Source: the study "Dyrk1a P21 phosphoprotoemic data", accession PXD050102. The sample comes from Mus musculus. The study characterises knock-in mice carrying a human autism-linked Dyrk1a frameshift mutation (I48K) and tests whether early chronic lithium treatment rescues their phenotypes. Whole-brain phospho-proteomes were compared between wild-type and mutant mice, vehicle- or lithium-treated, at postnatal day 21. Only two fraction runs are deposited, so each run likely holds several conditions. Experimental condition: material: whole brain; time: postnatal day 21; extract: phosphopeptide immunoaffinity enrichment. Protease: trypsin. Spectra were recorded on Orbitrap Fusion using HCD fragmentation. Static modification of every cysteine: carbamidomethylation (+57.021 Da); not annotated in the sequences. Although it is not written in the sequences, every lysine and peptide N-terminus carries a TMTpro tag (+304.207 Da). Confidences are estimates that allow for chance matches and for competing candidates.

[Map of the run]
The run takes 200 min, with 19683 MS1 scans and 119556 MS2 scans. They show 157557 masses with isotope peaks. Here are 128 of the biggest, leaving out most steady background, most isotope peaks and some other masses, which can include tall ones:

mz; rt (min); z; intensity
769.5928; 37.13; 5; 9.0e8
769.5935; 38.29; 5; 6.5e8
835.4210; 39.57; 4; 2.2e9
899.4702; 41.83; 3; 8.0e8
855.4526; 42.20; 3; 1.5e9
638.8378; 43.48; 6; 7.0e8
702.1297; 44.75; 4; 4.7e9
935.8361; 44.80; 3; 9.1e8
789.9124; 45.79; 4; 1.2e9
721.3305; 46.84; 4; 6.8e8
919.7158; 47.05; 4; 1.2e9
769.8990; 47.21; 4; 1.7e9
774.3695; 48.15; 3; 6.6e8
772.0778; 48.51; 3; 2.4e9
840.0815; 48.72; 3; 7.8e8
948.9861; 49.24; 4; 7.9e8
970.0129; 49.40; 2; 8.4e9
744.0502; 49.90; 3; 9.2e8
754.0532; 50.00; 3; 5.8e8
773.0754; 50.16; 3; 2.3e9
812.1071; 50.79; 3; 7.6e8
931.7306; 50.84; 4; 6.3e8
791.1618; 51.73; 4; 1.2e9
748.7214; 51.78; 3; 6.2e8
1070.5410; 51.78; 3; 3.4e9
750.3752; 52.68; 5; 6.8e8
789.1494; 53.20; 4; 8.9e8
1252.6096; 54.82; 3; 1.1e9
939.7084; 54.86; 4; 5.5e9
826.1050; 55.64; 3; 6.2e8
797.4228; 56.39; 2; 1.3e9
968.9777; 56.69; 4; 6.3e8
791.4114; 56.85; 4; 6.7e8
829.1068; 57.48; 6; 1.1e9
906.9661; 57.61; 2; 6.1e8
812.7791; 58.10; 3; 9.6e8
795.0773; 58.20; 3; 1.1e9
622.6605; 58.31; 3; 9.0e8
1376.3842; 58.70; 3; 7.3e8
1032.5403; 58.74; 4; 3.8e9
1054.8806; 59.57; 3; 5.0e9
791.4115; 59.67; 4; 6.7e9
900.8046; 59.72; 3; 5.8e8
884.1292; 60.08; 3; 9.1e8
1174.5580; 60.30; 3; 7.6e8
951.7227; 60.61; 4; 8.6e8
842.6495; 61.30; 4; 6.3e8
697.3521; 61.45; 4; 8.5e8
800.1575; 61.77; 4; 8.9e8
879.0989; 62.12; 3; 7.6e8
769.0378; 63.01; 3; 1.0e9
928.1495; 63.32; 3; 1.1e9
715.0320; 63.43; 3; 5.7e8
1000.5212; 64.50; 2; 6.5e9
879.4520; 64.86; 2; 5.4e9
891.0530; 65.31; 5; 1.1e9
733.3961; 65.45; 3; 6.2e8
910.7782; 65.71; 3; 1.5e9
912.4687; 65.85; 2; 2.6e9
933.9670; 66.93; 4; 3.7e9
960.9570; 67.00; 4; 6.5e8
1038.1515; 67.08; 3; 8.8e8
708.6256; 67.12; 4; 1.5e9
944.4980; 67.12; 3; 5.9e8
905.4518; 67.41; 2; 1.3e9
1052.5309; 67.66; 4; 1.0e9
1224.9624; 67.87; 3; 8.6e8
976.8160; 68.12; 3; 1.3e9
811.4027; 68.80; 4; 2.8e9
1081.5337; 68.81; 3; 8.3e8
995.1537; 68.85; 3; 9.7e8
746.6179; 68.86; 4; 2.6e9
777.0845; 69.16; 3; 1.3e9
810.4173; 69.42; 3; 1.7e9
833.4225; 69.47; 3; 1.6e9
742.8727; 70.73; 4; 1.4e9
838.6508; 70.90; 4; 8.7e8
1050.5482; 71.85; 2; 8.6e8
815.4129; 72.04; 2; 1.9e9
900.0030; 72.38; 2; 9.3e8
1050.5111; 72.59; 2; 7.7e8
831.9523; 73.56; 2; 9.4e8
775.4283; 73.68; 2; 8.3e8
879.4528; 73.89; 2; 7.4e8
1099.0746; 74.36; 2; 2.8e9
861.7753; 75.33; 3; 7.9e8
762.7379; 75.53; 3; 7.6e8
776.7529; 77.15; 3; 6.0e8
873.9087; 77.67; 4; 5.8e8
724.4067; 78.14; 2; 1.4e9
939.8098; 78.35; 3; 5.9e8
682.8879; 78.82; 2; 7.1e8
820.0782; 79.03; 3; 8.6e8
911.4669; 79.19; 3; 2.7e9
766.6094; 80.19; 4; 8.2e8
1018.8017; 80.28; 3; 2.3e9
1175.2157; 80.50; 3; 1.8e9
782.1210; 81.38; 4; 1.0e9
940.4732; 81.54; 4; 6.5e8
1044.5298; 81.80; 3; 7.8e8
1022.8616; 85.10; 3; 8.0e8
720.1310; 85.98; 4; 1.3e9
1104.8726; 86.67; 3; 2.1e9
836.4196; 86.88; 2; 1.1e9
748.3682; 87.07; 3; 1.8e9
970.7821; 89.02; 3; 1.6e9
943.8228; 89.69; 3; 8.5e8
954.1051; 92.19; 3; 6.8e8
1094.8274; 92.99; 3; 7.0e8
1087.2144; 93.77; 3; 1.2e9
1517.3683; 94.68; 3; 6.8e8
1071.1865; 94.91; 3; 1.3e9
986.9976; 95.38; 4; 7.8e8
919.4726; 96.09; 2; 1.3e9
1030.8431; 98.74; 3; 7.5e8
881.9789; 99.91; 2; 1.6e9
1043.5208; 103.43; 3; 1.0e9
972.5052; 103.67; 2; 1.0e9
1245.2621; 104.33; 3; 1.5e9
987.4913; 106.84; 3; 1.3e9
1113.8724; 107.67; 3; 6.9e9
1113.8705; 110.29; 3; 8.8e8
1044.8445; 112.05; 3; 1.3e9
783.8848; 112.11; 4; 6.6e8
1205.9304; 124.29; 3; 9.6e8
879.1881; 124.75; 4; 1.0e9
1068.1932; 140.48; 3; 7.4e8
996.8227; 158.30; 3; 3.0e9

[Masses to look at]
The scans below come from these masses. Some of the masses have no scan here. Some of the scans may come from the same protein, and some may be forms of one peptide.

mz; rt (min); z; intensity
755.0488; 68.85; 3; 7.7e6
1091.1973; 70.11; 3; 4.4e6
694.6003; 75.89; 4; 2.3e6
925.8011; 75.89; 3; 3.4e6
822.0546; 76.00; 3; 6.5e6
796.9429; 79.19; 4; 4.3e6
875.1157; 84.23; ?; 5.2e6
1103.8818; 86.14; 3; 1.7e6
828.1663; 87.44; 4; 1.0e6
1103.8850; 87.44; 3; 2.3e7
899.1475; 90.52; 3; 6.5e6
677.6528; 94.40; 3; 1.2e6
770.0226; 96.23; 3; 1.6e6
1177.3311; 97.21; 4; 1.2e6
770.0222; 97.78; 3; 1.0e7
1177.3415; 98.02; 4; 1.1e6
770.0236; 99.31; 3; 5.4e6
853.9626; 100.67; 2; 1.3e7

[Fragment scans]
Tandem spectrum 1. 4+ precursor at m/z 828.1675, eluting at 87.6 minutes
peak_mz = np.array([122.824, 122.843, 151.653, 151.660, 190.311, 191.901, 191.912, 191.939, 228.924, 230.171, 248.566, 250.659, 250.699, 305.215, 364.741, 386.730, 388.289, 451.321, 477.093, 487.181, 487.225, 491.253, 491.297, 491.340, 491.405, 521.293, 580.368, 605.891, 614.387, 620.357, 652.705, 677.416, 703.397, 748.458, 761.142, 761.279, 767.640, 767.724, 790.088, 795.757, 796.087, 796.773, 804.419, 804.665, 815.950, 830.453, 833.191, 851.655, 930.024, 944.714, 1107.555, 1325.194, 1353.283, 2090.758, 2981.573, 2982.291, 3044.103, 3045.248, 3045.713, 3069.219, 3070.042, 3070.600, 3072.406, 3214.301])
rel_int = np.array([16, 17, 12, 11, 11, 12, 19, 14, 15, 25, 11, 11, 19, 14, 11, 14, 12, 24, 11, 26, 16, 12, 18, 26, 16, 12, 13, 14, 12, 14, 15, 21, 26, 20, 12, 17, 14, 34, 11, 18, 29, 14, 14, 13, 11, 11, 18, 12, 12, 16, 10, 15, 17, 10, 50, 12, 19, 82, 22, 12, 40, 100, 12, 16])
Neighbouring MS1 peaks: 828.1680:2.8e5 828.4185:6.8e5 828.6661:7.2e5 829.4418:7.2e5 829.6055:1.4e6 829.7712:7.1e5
Peak assignments: {"305.215": "cleaved tag", "451.321": "y1+", "521.293": "b2+", "580.368": "y2+", "605.891": "y5++", "620.357": "b3+", "652.705": "y12+++", "677.416": "y3+", "703.397": "b4-H3PO4+", "930.024": "y11++"}
Peptide candidates:
1. TDVT[Phospho]PSTTS[Phospho]PPSYDSVTKPEK, 0.50
2. TDVT[Phospho]PS[Phospho]TTSPPSYDSVTKPEK, 0.15
3. TDVT[Phospho]PST[Phospho]TSPPSYDSVTKPEK, 0.05
4. TDVT[Phospho]PSTT[Phospho]SPPSYDSVTKPEK, 0.05
5. another sequence or form, 0.25
Protein: Sodium channel protein type 2 subunit alpha (Scn2a, B1AWN6), if the peptide is right

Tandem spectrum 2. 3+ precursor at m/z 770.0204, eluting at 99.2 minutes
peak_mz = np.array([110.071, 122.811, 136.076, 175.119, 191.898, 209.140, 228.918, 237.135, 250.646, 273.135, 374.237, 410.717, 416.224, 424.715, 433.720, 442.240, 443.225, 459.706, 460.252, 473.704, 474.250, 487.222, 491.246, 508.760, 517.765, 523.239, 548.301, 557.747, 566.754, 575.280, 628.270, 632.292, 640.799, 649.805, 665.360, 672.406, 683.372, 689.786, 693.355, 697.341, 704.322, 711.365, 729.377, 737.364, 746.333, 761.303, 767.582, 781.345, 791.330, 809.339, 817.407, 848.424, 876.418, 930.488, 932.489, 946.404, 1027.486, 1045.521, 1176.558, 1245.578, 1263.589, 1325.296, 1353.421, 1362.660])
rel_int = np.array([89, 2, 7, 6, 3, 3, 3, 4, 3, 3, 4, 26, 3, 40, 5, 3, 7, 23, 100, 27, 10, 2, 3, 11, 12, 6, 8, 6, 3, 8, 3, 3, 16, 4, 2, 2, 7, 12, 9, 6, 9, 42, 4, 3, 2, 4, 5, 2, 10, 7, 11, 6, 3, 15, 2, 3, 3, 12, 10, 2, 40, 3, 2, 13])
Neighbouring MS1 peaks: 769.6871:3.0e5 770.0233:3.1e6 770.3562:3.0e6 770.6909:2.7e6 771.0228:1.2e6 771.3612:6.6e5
Peak assignments: {"110.071": "imm H", "136.076": "imm Y", "175.119": "y1+", "209.140": "internal HV-CO", "237.135": "internal HV", "424.715": "b5-H3PO4++", "442.240": "y4-H2O+", "443.225": "y4-NH3+", "460.252": "y4+", "473.704": "b5++", "474.250": "b6-H3PO4++", "517.765": "b7-H3PO4++", "523.239": "b6++", "548.301": "b3-H3PO4+", "557.747": "b7-H2O++", "566.754": "b7++", "575.280": "y5+", "628.270": "b3-H2O+", "640.799": "b9-H3PO4++", "689.786": "b9++", "697.341": "b10-H3PO4++", "704.322": "y6+", "711.365": "b4-H3PO4+", "737.364": "p-H3PO4+++", "746.333": "b10++", "781.345": "a4+", "791.330": "b4-H2O+", "809.339": "b4+", "817.407": "y7+", "848.424": "b5-H3PO4+", "930.488": "y8+", "946.404": "b5+", "1045.521": "y9+", "1176.558": "y10+", "1245.578": "y11-H2O+", "1263.589": "y11+", "1362.660": "y12+"}
Peptide candidates:
1. S[Phospho]SSYHVSMDLLEDPTSR, 0.85
2. SS[Phospho]SYHVSMDLLEDPTSR, 0.10
Protein: Sodium channel protein type 2 subunit alpha (Scn2a, B1AWN6)

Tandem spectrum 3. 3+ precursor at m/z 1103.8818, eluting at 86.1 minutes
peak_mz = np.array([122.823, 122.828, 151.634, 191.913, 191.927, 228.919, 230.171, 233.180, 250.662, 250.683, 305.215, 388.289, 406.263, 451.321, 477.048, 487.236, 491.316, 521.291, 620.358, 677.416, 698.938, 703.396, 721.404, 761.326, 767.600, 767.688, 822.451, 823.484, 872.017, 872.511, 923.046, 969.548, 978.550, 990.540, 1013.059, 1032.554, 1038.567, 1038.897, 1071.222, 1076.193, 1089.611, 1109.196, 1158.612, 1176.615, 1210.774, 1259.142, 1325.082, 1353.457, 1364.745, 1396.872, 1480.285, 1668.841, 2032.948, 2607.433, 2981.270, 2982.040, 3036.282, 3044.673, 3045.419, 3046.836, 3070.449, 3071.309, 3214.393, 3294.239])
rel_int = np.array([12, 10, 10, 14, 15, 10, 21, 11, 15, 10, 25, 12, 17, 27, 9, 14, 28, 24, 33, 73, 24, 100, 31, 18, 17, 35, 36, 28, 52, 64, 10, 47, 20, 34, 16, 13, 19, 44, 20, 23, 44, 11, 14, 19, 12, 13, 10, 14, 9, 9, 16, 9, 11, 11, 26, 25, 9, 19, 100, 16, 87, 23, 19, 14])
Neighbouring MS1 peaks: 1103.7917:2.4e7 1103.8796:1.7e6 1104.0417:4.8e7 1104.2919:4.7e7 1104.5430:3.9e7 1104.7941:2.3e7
Peak assignments: {"305.215": "cleaved tag", "406.263": "b1+", "451.321": "y1+", "521.291": "b2+", "620.358": "b3+", "677.416": "y3+", "698.938": "y7++", "703.396": "b4-H2O+", "721.404": "b4+", "969.548": "y12-H3PO4++", "1013.059": "y13-H3PO4++", "1071.222": "p-H3PO4+++", "1176.615": "b9-H3PO4+", "1210.774": "y5+", "1396.872": "y7+"}
Peptide candidates:
1. TDVTPS[Phospho]TTSPPS[Phospho]YDSVTKPEK, 0.45
2. TDVTPST[Phospho]TSPPS[Phospho]YDSVTKPEK, 0.15
3. TDVTPS[Phospho]TTS[Phospho]PPSYDSVTKPEK, 0.15
4. TDVTPSTT[Phospho]SPPS[Phospho]YDSVTKPEK, 0.05
5. another sequence or form, 0.20
Protein: Sodium channel protein type 2 subunit alpha (Scn2a, B1AWN6), if the peptide is right

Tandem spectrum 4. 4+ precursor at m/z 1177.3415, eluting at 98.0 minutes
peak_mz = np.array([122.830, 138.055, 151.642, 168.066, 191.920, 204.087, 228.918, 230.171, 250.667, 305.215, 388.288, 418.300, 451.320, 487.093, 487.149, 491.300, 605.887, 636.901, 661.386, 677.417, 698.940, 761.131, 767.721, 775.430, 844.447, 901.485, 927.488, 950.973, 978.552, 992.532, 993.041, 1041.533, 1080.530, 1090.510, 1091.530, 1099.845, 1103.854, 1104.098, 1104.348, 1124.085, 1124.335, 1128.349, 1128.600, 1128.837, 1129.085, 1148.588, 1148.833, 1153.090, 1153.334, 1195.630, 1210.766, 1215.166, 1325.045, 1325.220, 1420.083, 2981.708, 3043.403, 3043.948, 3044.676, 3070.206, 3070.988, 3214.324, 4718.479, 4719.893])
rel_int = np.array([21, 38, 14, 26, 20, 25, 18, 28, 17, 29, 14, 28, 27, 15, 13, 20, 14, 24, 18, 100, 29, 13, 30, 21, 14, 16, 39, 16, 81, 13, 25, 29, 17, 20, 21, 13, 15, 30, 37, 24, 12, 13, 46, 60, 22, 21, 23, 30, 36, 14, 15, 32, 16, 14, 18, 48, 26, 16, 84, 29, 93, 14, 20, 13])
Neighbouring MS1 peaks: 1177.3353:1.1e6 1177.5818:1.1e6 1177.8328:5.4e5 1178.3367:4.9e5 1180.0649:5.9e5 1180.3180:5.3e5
Peak assignments: {"305.215": "cleaved tag", "418.300": "b1+", "451.320": "y1+", "605.887": "y5++", "661.386": "b3+", "677.417": "y3+", "698.940": "y7++", "775.430": "b4+", "844.447": "b5-H3PO4+", "978.552": "y12++", "1090.510": "b13-H3PO4++", "1210.766": "y5+", "1215.166": "y17++"}
Peptide candidates:
1. LNENS[Phospho]T[Phospho]PEKTDVT[Phospho]PSTTSPPSYDSVTKPEK, 0.55
2. LNENS[Phospho]T[Phospho]PEKT[Phospho]DVTPSTTSPPSYDSVTKPEK, 0.15
3. LNENST[Phospho]PEKT[Phospho]DVT[Phospho]PSTTSPPSYDSVTKPEK, 0.05
4. another sequence or form, 0.25
Protein: Sodium channel protein type 2 subunit alpha (Scn2a, B1AWN6), if the peptide is right

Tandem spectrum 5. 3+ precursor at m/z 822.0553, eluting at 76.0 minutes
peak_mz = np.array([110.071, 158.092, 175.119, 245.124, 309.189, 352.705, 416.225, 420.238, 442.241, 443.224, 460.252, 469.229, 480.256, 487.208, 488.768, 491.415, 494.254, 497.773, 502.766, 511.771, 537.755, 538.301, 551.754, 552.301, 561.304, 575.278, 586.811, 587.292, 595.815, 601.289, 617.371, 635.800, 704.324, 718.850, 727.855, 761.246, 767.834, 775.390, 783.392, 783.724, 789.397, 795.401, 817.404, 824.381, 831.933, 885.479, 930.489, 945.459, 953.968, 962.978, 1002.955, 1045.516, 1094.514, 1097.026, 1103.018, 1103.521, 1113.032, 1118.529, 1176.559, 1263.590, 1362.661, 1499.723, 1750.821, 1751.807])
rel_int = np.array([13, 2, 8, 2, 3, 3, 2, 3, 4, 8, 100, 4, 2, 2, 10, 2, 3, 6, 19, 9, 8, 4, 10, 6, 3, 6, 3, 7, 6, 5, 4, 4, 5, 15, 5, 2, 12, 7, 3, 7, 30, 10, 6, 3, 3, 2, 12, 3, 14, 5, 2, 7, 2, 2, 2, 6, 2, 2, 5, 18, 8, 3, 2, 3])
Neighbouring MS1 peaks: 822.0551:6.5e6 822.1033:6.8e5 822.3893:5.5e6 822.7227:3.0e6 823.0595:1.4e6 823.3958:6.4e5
Relative to scan 2, the neutral mass is about 156.10 Da heavier. The peaks in common include scan 2's y5+, y6+, y7+, y8+, y9+, y10+, y11+ and y12+. Shifted by that mass, divided by the ion's charge: scan 2's b5++ to 551.754 (b6++ here), b6++ to 601.289 (b7++ here), b9++ to 767.834 (b10++ here), b10++ to 824.381 (b11++ here).
Peak assignments: {"110.071": "imm H", "158.092": "y1-NH3+", "175.119": "y1+", "245.124": "y2-NH3+", "309.189": "b3-H3PO4++", "352.705": "b4-H3PO4++", "442.241": "y4-H2O+", "443.224": "y4-NH3+", "460.252": "y4+", "502.766": "b6-H3PO4++", "551.754": "b6++", "552.301": "b7-H3PO4++", "575.278": "y5+", "595.815": "b8-H3PO4++", "601.289": "b7++", "617.371": "b3-H3PO4+", "635.800": "b8-H2O++", "704.324": "y6+", "718.850": "b10-H3PO4++", "767.834": "b10++", "775.390": "b11-H3PO4++", "789.397": "p-H3PO4+++", "817.404": "y7+", "824.381": "b11++", "831.933": "b12-H3PO4++", "930.489": "y8+", "953.968": "b14-H3PO4++", "1002.955": "b14++", "1045.516": "y9+", "1176.559": "y10+", "1263.590": "y11+", "1362.661": "y12+", "1499.723": "y13+"}
Peptide candidates:
1. RSS[Phospho]SYHVSMDLLEDPTSR, 0.55
2. RS[Phospho]SSYHVSMDLLEDPTSR, 0.35
3. RSSS[Phospho]YHVSMDLLEDPTSR, 0.05
Protein: Sodium channel protein type 2 subunit alpha (Scn2a, B1AWN6)

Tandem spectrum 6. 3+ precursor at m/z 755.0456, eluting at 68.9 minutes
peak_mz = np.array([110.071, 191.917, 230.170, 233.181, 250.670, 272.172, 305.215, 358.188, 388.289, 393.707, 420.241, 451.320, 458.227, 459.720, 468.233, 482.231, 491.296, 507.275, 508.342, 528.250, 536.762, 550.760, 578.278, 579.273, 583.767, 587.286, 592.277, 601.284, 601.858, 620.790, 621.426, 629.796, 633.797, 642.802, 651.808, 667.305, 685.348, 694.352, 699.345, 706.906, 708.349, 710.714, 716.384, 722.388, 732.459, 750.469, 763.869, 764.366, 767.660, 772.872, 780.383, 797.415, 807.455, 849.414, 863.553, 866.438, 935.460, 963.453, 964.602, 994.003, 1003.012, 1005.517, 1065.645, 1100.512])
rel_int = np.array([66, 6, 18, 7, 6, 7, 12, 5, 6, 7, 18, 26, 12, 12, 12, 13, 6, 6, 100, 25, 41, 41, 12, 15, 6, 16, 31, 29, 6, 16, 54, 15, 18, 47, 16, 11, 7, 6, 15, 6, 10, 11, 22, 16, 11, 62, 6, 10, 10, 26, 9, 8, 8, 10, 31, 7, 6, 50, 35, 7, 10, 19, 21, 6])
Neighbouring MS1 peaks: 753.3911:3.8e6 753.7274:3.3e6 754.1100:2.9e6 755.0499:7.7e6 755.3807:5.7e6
Peak assignments: {"110.071": "imm H", "305.215": "cleaved tag", "420.241": "b1+", "451.320": "y1+", "507.275": "b2+", "508.342": "y2+", "550.760": "b7-H3PO4++", "601.284": "b8-H3PO4++", "601.858": "y8++", "621.426": "y3+", "651.808": "b9-H3PO4++", "667.305": "b3+", "708.349": "b10-H3PO4++", "722.388": "p-H3PO4+++", "732.459": "y4-H2O+", "750.469": "y4+", "772.872": "b11-H3PO4++", "780.383": "b4+", "849.414": "b5-H3PO4+", "863.553": "y5+", "963.453": "b6-H3PO4+", "964.602": "y6+", "1065.645": "y7+", "1100.512": "b7-H3PO4+"}
Peptide candidates:
1. DSCIS[Phospho]NHTTIEIGK, 0.99
Protein: Sodium channel protein type 2 subunit alpha (Scn2a, B1AWN6)

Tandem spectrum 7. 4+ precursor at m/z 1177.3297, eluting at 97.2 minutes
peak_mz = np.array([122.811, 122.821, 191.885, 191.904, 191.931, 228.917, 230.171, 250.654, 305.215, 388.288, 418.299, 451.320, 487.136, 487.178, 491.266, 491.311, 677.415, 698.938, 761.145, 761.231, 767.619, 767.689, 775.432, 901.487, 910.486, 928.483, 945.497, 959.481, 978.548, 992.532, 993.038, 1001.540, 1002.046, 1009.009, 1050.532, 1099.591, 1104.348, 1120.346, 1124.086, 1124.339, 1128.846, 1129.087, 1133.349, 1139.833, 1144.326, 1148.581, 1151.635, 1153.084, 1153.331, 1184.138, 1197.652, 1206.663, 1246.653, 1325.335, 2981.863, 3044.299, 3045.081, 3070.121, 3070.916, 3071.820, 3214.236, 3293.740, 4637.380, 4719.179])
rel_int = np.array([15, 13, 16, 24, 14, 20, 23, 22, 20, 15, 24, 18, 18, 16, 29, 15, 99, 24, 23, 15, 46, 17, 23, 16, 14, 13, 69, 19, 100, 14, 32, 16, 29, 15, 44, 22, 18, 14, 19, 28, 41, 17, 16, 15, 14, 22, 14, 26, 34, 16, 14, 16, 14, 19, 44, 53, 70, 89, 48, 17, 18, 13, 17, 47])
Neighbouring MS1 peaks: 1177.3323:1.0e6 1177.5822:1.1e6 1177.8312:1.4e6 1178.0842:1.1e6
Peak assignments: {"305.215": "cleaved tag", "418.299": "b1+", "451.320": "y1+", "677.415": "y3+", "698.938": "y7++", "775.432": "b4+", "910.486": "b11-H3PO4++", "945.497": "b6-H3PO4+", "959.481": "b11++", "978.548": "y12++", "1009.009": "b12++", "1050.532": "b13-H3PO4++"}
Peptide candidates:
1. LNENST[Phospho]PEKTDVT[Phospho]PS[Phospho]TTSPPSYDSVTKPEK, 0.50
2. LNENS[Phospho]TPEKTDVT[Phospho]PS[Phospho]TTSPPSYDSVTKPEK, 0.30
3. LNENSTPEKT[Phospho]DVT[Phospho]PSTTS[Phospho]PPSYDSVTKPEK, 0.05
4. another sequence or form, 0.15
Protein: Sodium channel protein type 2 subunit alpha (Scn2a, B1AWN6)

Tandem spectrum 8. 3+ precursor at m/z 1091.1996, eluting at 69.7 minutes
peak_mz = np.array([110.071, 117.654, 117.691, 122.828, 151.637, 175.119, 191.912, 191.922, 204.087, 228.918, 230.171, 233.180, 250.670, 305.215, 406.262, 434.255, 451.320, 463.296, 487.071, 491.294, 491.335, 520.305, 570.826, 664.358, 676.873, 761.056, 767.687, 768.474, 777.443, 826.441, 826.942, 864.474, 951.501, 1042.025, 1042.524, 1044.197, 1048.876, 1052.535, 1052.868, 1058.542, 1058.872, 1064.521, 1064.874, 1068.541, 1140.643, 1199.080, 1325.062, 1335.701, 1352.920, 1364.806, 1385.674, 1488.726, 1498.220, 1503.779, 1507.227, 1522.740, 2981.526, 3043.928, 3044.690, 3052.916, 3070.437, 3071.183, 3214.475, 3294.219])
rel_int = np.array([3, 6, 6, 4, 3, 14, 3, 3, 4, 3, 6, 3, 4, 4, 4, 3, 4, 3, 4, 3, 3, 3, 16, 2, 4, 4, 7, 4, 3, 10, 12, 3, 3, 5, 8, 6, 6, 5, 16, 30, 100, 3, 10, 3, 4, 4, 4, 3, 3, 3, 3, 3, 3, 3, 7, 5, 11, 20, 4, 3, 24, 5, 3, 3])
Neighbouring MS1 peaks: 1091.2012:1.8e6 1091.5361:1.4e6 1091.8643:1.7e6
Peak assignments: {"175.119": "y1+", "305.215": "cleaved tag", "406.262": "b1+", "520.305": "b2+", "570.826": "y10++", "664.358": "b4+", "676.873": "y12++", "768.474": "y7+", "777.443": "b5+", "826.441": "y15++", "826.942": "y15++ isotope", "864.474": "b6+", "951.501": "b7+", "1042.025": "y20++", "1042.524": "y20++ isotope", "1058.542": "p-H3PO4+++", "1058.872": "p-H3PO4+++ isotope", "1140.643": "y10+", "1199.080": "y24-H3PO4++", "1335.701": "y12-NH3+", "1522.740": "b14-H3PO4+"}
Peptide candidates:
1. TNSGISSAS[Phospho]GGSTEPTTPDSERPAQALLR, 0.80
2. TNSGISS[Phospho]ASGGSTEPTTPDSERPAQALLR, 0.05
3. another sequence or form, 0.15
Protein: Ral GTPase-activating protein subunit beta (Ralgapb, Q8BQZ4)

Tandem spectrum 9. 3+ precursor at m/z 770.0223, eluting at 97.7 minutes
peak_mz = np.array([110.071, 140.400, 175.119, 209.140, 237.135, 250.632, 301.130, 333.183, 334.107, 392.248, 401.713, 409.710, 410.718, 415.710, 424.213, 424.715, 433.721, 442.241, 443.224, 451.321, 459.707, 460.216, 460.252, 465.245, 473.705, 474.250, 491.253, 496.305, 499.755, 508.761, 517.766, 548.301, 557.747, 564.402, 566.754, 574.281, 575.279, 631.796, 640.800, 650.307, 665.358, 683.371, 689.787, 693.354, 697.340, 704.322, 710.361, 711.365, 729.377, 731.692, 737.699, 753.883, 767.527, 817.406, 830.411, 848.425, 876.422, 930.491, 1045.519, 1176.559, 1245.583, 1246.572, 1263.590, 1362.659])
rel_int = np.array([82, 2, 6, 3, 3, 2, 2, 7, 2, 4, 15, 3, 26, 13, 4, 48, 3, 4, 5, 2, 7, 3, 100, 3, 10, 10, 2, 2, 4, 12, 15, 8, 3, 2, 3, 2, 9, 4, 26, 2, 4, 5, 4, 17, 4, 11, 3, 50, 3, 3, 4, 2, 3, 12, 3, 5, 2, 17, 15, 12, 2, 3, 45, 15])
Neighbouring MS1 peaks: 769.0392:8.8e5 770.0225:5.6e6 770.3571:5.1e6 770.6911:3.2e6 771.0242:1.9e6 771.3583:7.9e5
Same precursor as scan 2. A modification may sit on another residue here, which would move the fragments between the two sites. Shared peaks include scan 2's y5+, y6+, y7+, y8+, y9+, y10+, y11+ and y12+.
Peak assignments: {"110.071": "imm H", "175.119": "y1+", "209.140": "internal HV-CO", "237.135": "internal HV", "301.130": "internal YH", "334.107": "internal SMD", "392.248": "b1+", "424.715": "b5-H3PO4++", "442.241": "y4-H2O+", "443.224": "y4-NH3+", "460.252": "y4+", "473.705": "b5++", "474.250": "b6-H3PO4++", "517.766": "b7-H3PO4++", "548.301": "b3-H3PO4+", "557.747": "b7-H2O++", "566.754": "b7++", "575.279": "y5+", "640.800": "b9-H3PO4++", "689.787": "b9++", "697.340": "b10-H3PO4++", "704.322": "y6+", "711.365": "b4-H3PO4+", "753.883": "b11-H3PO4++", "817.406": "y7+", "848.425": "b5-H3PO4+", "930.491": "y8+", "1045.519": "y9+", "1176.559": "y10+", "1245.583": "y11-H2O+", "1246.572": "y11-NH3+", "1263.590": "y11+", "1362.659": "y12+"}
Peptide candidates:
1. SSS[Phospho]YHVSMDLLEDPTSR, 0.55
2. SS[Phospho]SYHVSMDLLEDPTSR, 0.35
3. S[Phospho]SSYHVSMDLLEDPTSR, 0.10
Protein: Sodium channel protein type 2 subunit alpha (Scn2a, B1AWN6)

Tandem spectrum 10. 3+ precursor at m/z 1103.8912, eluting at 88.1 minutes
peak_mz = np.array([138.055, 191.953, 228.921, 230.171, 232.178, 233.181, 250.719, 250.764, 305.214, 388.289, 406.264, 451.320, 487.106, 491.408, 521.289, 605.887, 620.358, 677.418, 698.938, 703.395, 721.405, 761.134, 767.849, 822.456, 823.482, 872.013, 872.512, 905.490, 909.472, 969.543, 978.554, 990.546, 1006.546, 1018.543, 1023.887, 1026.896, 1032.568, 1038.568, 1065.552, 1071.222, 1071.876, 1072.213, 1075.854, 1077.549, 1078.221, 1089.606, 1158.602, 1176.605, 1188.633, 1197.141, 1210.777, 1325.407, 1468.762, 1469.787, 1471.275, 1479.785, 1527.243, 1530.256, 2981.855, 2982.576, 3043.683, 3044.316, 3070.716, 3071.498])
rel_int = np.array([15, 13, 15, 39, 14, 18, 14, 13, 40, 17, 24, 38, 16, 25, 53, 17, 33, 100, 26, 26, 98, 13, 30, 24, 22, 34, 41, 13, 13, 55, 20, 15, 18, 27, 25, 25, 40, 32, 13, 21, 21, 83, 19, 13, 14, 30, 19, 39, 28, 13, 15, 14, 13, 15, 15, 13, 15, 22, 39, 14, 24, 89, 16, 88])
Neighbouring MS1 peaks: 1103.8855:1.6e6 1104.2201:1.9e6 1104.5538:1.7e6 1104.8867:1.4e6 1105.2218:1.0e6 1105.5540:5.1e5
Peak assignments: {"305.214": "cleaved tag", "406.264": "b1+", "451.320": "y1+", "521.289": "b2+", "605.887": "y5++", "620.358": "b3+", "677.418": "y3+", "698.938": "y7++", "703.395": "b4-H2O+", "721.405": "b4+", "905.490": "b6+", "969.543": "y12-H3PO4++", "1006.546": "b7+", "1018.543": "y12++", "1071.222": "p-H3PO4+++", "1176.605": "b9-H3PO4+", "1210.777": "y5+"}
Peptide candidates:
1. TDVTPSTTS[Phospho]PPS[Phospho]YDSVTKPEK, 0.80
2. TDVTPSTTS[Phospho]PPSYDS[Phospho]VTKPEK, 0.05
3. TDVTPSTT[Phospho]SPPS[Phospho]YDSVTKPEK, 0.05
Protein: Sodium channel protein type 2 subunit alpha (Scn2a, B1AWN6)

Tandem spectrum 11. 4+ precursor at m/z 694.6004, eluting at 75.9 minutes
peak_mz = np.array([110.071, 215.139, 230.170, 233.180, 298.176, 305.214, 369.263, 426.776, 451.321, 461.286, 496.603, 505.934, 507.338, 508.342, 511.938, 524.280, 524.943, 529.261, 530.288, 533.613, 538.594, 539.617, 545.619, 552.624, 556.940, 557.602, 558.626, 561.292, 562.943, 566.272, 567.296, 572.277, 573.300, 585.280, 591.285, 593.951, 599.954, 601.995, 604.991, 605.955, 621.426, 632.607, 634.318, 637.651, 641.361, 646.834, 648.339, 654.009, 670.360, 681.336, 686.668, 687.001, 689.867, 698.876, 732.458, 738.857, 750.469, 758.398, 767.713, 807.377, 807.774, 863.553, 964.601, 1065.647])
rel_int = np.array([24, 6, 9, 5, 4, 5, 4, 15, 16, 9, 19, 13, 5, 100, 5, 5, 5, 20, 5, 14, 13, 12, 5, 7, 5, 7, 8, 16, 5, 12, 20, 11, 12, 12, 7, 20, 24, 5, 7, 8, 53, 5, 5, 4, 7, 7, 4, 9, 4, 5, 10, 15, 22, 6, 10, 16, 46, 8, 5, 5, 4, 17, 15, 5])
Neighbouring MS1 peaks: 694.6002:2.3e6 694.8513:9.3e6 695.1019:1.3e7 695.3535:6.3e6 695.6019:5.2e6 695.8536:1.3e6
Compared with scan 6, the neutral mass is about 512.26 Da heavier. Recurring here: scan 6's y1+, y2+, y3+, y4+, y5+, y6+ and y7+.
Peak assignments: {"110.071": "imm H", "215.139": "internal TI", "305.214": "cleaved tag", "369.263": "b1++", "426.776": "b2++", "451.321": "y1+", "461.286": "b3-H3PO4++", "508.342": "y2+", "621.426": "y3+", "646.834": "b5++", "732.458": "y4-H2O+", "750.469": "y4+", "863.553": "y5+", "964.601": "y6+", "1065.647": "y7+"}
Peptide candidates:
1. KDS[Phospho]CIS[Phospho]NHTTIEIGK, 0.85
2. another sequence or form, 0.15
Protein: Sodium channel protein type 2 subunit alpha (Scn2a, B1AWN6)

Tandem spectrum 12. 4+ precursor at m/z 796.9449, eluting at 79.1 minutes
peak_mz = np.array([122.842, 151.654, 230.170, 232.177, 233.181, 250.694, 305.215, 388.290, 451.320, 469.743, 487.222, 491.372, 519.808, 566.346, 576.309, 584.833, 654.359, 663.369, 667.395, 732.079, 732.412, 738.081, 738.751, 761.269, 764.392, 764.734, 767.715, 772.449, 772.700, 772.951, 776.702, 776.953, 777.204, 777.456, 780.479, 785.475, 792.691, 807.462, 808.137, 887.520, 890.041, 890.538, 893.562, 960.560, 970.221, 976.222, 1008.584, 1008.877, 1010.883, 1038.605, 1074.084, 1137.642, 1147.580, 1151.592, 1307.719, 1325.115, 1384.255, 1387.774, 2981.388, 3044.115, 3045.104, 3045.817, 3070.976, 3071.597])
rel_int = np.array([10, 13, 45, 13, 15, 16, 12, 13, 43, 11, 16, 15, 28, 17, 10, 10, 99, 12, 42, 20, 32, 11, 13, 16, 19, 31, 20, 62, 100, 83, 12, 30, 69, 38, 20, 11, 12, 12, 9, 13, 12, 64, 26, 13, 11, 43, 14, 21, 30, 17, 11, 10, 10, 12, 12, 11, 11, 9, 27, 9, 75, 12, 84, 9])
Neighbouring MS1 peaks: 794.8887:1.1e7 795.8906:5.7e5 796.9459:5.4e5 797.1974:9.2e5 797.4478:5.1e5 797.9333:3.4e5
Peak assignments: {"305.215": "cleaved tag", "451.320": "y1+", "519.808": "b4++", "566.346": "y2+", "654.359": "y11+++", "667.395": "y3+", "764.734": "b12+++", "772.449": "p-H3PO4++++", "772.700": "p-H3PO4++++ isotope", "772.951": "p-H3PO4++++ 2nd isotope", "776.953": "y8-NH3++", "777.456": "y8-NH3++ isotope", "780.479": "y4+", "785.475": "y8++", "792.691": "p-NH3++++", "887.520": "internal PIKED", "890.538": "y10++", "893.562": "y5+", "960.560": "y12-H3PO4++", "1008.584": "y6+", "1038.605": "b4+", "1074.084": "y13++", "1137.642": "y7+", "1307.719": "b7-H3PO4+"}
Peptide candidates:
1. GKEDEGT[Phospho]PIKEDIITDK, 0.99
Protein: Sodium channel protein type 2 subunit alpha (Scn2a, B1AWN6)

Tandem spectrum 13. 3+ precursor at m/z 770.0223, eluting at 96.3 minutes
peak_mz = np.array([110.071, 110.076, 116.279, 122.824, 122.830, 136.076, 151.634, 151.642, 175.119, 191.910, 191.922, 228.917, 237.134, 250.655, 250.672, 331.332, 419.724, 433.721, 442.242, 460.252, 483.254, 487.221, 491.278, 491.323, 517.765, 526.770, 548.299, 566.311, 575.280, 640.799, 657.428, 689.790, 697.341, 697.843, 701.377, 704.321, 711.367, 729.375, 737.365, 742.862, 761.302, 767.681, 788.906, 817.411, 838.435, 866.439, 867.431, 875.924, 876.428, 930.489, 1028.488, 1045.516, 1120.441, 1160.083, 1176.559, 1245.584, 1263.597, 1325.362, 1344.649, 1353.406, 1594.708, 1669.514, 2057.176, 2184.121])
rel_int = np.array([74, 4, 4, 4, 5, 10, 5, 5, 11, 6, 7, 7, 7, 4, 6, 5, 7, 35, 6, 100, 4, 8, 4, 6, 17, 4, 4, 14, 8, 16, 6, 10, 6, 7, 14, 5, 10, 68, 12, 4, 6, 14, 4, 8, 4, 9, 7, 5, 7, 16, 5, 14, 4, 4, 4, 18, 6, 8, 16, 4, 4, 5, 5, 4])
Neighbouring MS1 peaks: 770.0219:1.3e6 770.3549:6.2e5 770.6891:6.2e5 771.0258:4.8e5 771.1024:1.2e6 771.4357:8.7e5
Same precursor as scan 2, but 3 min earlier. A modification may sit on another residue here, which would move the fragments between the two sites. Recurring here: scan 2's y1+, y4+, y5+, y6+, y7+, y8+, y9+ and y10+.
Peak assignments: {"110.071": "imm H", "136.076": "imm Y", "175.119": "y1+", "237.134": "internal HV", "433.721": "b5++", "442.242": "y4-H2O+", "460.252": "y4+", "483.254": "b6++", "517.765": "b7-H3PO4++", "548.299": "b3-H2O+", "566.311": "b3+", "575.280": "y5+", "640.799": "b9-H3PO4++", "689.790": "b9++", "697.341": "b10-H3PO4++", "697.843": "b10-H3PO4++ isotope", "701.377": "a4+", "704.321": "y6+", "711.367": "b4-H2O+", "729.375": "b4+", "737.365": "p-H3PO4+++", "817.411": "y7+", "838.435": "a5+", "866.439": "b5+", "875.924": "b13-H3PO4++", "876.428": "b13-H3PO4++ isotope", "930.489": "y8+", "1028.488": "y9-NH3+", "1045.516": "y9+", "1176.559": "y10+", "1245.584": "y11-H3PO4+", "1344.649": "y12-H3PO4+"}
Peptide candidates:
1. SSSYHVS[Phospho]MDLLEDPTSR, 0.99
Protein: Sodium channel protein type 2 subunit alpha (Scn2a, B1AWN6)

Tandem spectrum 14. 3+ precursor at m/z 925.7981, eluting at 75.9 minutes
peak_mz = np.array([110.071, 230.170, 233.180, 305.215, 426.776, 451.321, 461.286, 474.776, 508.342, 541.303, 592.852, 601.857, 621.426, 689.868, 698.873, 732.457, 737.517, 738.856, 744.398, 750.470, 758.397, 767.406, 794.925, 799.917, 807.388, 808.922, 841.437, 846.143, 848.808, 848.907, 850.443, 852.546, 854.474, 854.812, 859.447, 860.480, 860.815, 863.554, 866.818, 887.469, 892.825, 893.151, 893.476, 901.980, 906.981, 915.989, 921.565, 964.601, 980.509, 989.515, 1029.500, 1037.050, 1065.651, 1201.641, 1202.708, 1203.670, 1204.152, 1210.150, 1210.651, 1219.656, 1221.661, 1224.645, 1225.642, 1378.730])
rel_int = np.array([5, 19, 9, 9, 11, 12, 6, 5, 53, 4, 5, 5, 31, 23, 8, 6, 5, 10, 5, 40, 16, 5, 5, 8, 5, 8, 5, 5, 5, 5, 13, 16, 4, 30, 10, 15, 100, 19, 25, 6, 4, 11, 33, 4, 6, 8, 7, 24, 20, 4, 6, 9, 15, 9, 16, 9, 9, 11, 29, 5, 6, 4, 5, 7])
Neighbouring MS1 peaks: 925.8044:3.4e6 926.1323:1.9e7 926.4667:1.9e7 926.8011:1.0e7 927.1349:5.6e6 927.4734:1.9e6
Same neutral mass as scan 11, at another charge and at about the same time. Recurring here: scan 11's b2++, y1+, y2+, y3+, y4+, y5+, y6+ and y7+.
Peak assignments: {"110.071": "imm H", "305.215": "cleaved tag", "426.776": "b2++", "451.321": "y1+", "461.286": "b3-H3PO4++", "508.342": "y2+", "541.303": "b4-H3PO4++", "592.852": "y8-H2O++", "601.857": "y8++", "621.426": "y3+", "732.457": "y4-H2O+", "737.517": "b1+", "750.470": "y4+", "852.546": "b2+", "863.554": "y5+", "893.151": "p-H3PO4+++", "921.565": "b3-H3PO4+", "964.601": "y6+", "1065.651": "y7+", "1202.708": "y8+"}
Peptide candidates:
1. KDS[Phospho]CIS[Phospho]NHTTIEIGK, 0.90
Protein: Sodium channel protein type 2 subunit alpha (Scn2a, B1AWN6)

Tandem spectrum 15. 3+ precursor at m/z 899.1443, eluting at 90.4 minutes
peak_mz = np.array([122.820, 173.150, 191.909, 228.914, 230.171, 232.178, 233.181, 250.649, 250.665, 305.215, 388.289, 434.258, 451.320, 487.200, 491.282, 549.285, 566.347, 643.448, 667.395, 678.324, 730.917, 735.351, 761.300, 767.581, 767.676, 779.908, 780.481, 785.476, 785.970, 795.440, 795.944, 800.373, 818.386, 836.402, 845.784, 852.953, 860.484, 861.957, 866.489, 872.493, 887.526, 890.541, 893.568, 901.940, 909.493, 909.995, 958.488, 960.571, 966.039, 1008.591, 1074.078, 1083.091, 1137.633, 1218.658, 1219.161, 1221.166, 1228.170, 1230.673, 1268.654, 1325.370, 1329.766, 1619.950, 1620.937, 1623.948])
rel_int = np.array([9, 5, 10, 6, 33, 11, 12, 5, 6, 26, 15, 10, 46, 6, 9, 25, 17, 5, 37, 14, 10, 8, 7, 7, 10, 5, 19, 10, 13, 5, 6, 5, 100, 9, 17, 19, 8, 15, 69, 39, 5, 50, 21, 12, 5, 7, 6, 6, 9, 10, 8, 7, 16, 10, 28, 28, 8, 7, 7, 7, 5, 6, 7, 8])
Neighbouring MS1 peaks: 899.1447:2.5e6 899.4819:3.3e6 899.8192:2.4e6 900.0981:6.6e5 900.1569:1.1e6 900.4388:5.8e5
Against scan 12, the neutral mass is about 489.34 Da lighter. The peaks in common include that scan's y3+, y4+, y5+, y6+, y7+, y8++, y10++ and y13++.
Peak assignments: {"305.215": "cleaved tag", "434.258": "b1+", "451.320": "y1+", "549.285": "b2+", "566.347": "y2+", "643.448": "internal PIK", "667.395": "y3+", "678.324": "b3+", "730.917": "b8-H3PO4++", "735.351": "b4+", "779.908": "b8++", "780.481": "y4+", "785.476": "y8++", "795.440": "b9-H3PO4++", "795.944": "b9-H3PO4++ isotope", "818.386": "b5-H3PO4+", "852.953": "b10-H3PO4++", "866.489": "p-H3PO4+++", "890.541": "y10++", "893.568": "y5+", "901.940": "b10++", "909.493": "b11-H3PO4++", "909.995": "b11-H3PO4++ isotope", "958.488": "b11++", "960.571": "y12-H3PO4++", "966.039": "b12-H3PO4++", "1008.591": "y6+", "1074.078": "y13++", "1137.633": "y7+"}
Peptide candidates:
1. EDEGT[Phospho]PIKEDIITDK, 0.99
Protein: Sodium channel protein type 2 subunit alpha (Scn2a, B1AWN6)

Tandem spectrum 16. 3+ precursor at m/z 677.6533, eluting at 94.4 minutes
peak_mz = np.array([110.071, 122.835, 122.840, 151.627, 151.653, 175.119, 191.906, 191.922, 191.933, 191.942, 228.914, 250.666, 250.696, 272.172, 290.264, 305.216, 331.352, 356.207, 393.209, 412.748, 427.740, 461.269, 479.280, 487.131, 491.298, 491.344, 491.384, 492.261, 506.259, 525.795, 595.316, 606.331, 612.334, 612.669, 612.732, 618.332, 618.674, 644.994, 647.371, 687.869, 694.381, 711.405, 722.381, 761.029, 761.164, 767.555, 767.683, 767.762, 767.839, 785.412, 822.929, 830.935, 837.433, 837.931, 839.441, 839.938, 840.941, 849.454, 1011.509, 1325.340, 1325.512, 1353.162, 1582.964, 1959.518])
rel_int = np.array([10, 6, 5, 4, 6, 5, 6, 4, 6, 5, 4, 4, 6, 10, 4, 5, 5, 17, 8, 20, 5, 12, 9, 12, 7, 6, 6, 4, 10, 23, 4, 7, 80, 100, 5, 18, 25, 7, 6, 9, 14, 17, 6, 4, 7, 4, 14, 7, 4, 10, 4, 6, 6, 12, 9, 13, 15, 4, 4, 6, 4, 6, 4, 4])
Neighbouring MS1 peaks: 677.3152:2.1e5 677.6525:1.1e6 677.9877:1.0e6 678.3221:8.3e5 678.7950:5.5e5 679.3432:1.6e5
Peak assignments: {"175.119": "y1+", "272.172": "y2+", "305.216": "cleaved tag", "356.207": "y5++", "412.748": "y6++", "461.269": "b2-H2O+", "479.280": "b2+", "525.795": "y8++", "644.994": "p-H3PO4+++", "647.371": "b4+", "694.381": "y5-NH3+", "711.405": "y5+", "767.839": "y12-H2O++"}
Peptide candidates:
1. SSPAS[Phospho]S[Phospho]PELPWRPR, 0.75
2. SS[Phospho]PASS[Phospho]PELPWRPR, 0.15
Protein: Protein FAM53C (Fam53c, Q8BXQ8)

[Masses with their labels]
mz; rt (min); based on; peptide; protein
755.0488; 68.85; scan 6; DSCIS[Phospho]NHTTIEIGK; Scn2a
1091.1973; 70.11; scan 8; TNSGISSAS[Phospho]GGSTEPTTPDSERPAQALLR (site uncertain); Ralgapb
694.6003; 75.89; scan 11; KDS[Phospho]CIS[Phospho]NHTTIEIGK; Scn2a
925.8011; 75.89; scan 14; KDS[Phospho]CIS[Phospho]NHTTIEIGK; Scn2a
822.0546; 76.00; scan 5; RSS[Phospho]SYHVSMDLLEDPTSR (site uncertain); Scn2a
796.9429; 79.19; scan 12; GKEDEGT[Phospho]PIKEDIITDK; Scn2a
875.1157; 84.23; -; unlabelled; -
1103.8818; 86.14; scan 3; TDVTPS[Phospho]TTSPPS[Phospho]YDSVTKPEK (only a guess); Scn2a, if the peptide is right
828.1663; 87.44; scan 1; TDVT[Phospho]PSTTS[Phospho]PPSYDSVTKPEK (only a guess); Scn2a, if the peptide is right
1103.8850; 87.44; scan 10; TDVTPSTTS[Phospho]PPS[Phospho]YDSVTKPEK (site uncertain); Scn2a
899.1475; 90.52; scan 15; EDEGT[Phospho]PIKEDIITDK; Scn2a
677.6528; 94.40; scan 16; SSPAS[Phospho]S[Phospho]PELPWRPR (site uncertain); Fam53c
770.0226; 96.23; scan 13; SSSYHVS[Phospho]MDLLEDPTSR; Scn2a
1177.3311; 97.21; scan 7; LNENST[Phospho]PEKTDVT[Phospho]PS[Phospho]TTSPPSYDSVTKPEK (site uncertain); Scn2a
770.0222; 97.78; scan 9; SSS[Phospho]YHVSMDLLEDPTSR (site uncertain); Scn2a
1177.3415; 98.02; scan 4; LNENS[Phospho]T[Phospho]PEKTDVT[Phospho]PSTTSPPSYDSVTKPEK (uncertain); Scn2a, if the peptide is right
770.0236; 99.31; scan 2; S[Phospho]SSYHVSMDLLEDPTSR (site uncertain); Scn2a
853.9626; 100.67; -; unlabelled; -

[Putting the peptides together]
- Scans 2, 5, 6, 7, 9, 10, 11, 12, 13, 14 and 15: 8 peptides of Sodium channel protein type 2 subunit alpha (Scn2a, B1AWN6). These scans cover residues 685-702, 1050-1064 and 1938-1984 of its 2006 residues. Scans 1, 3 and 4 may belong here too.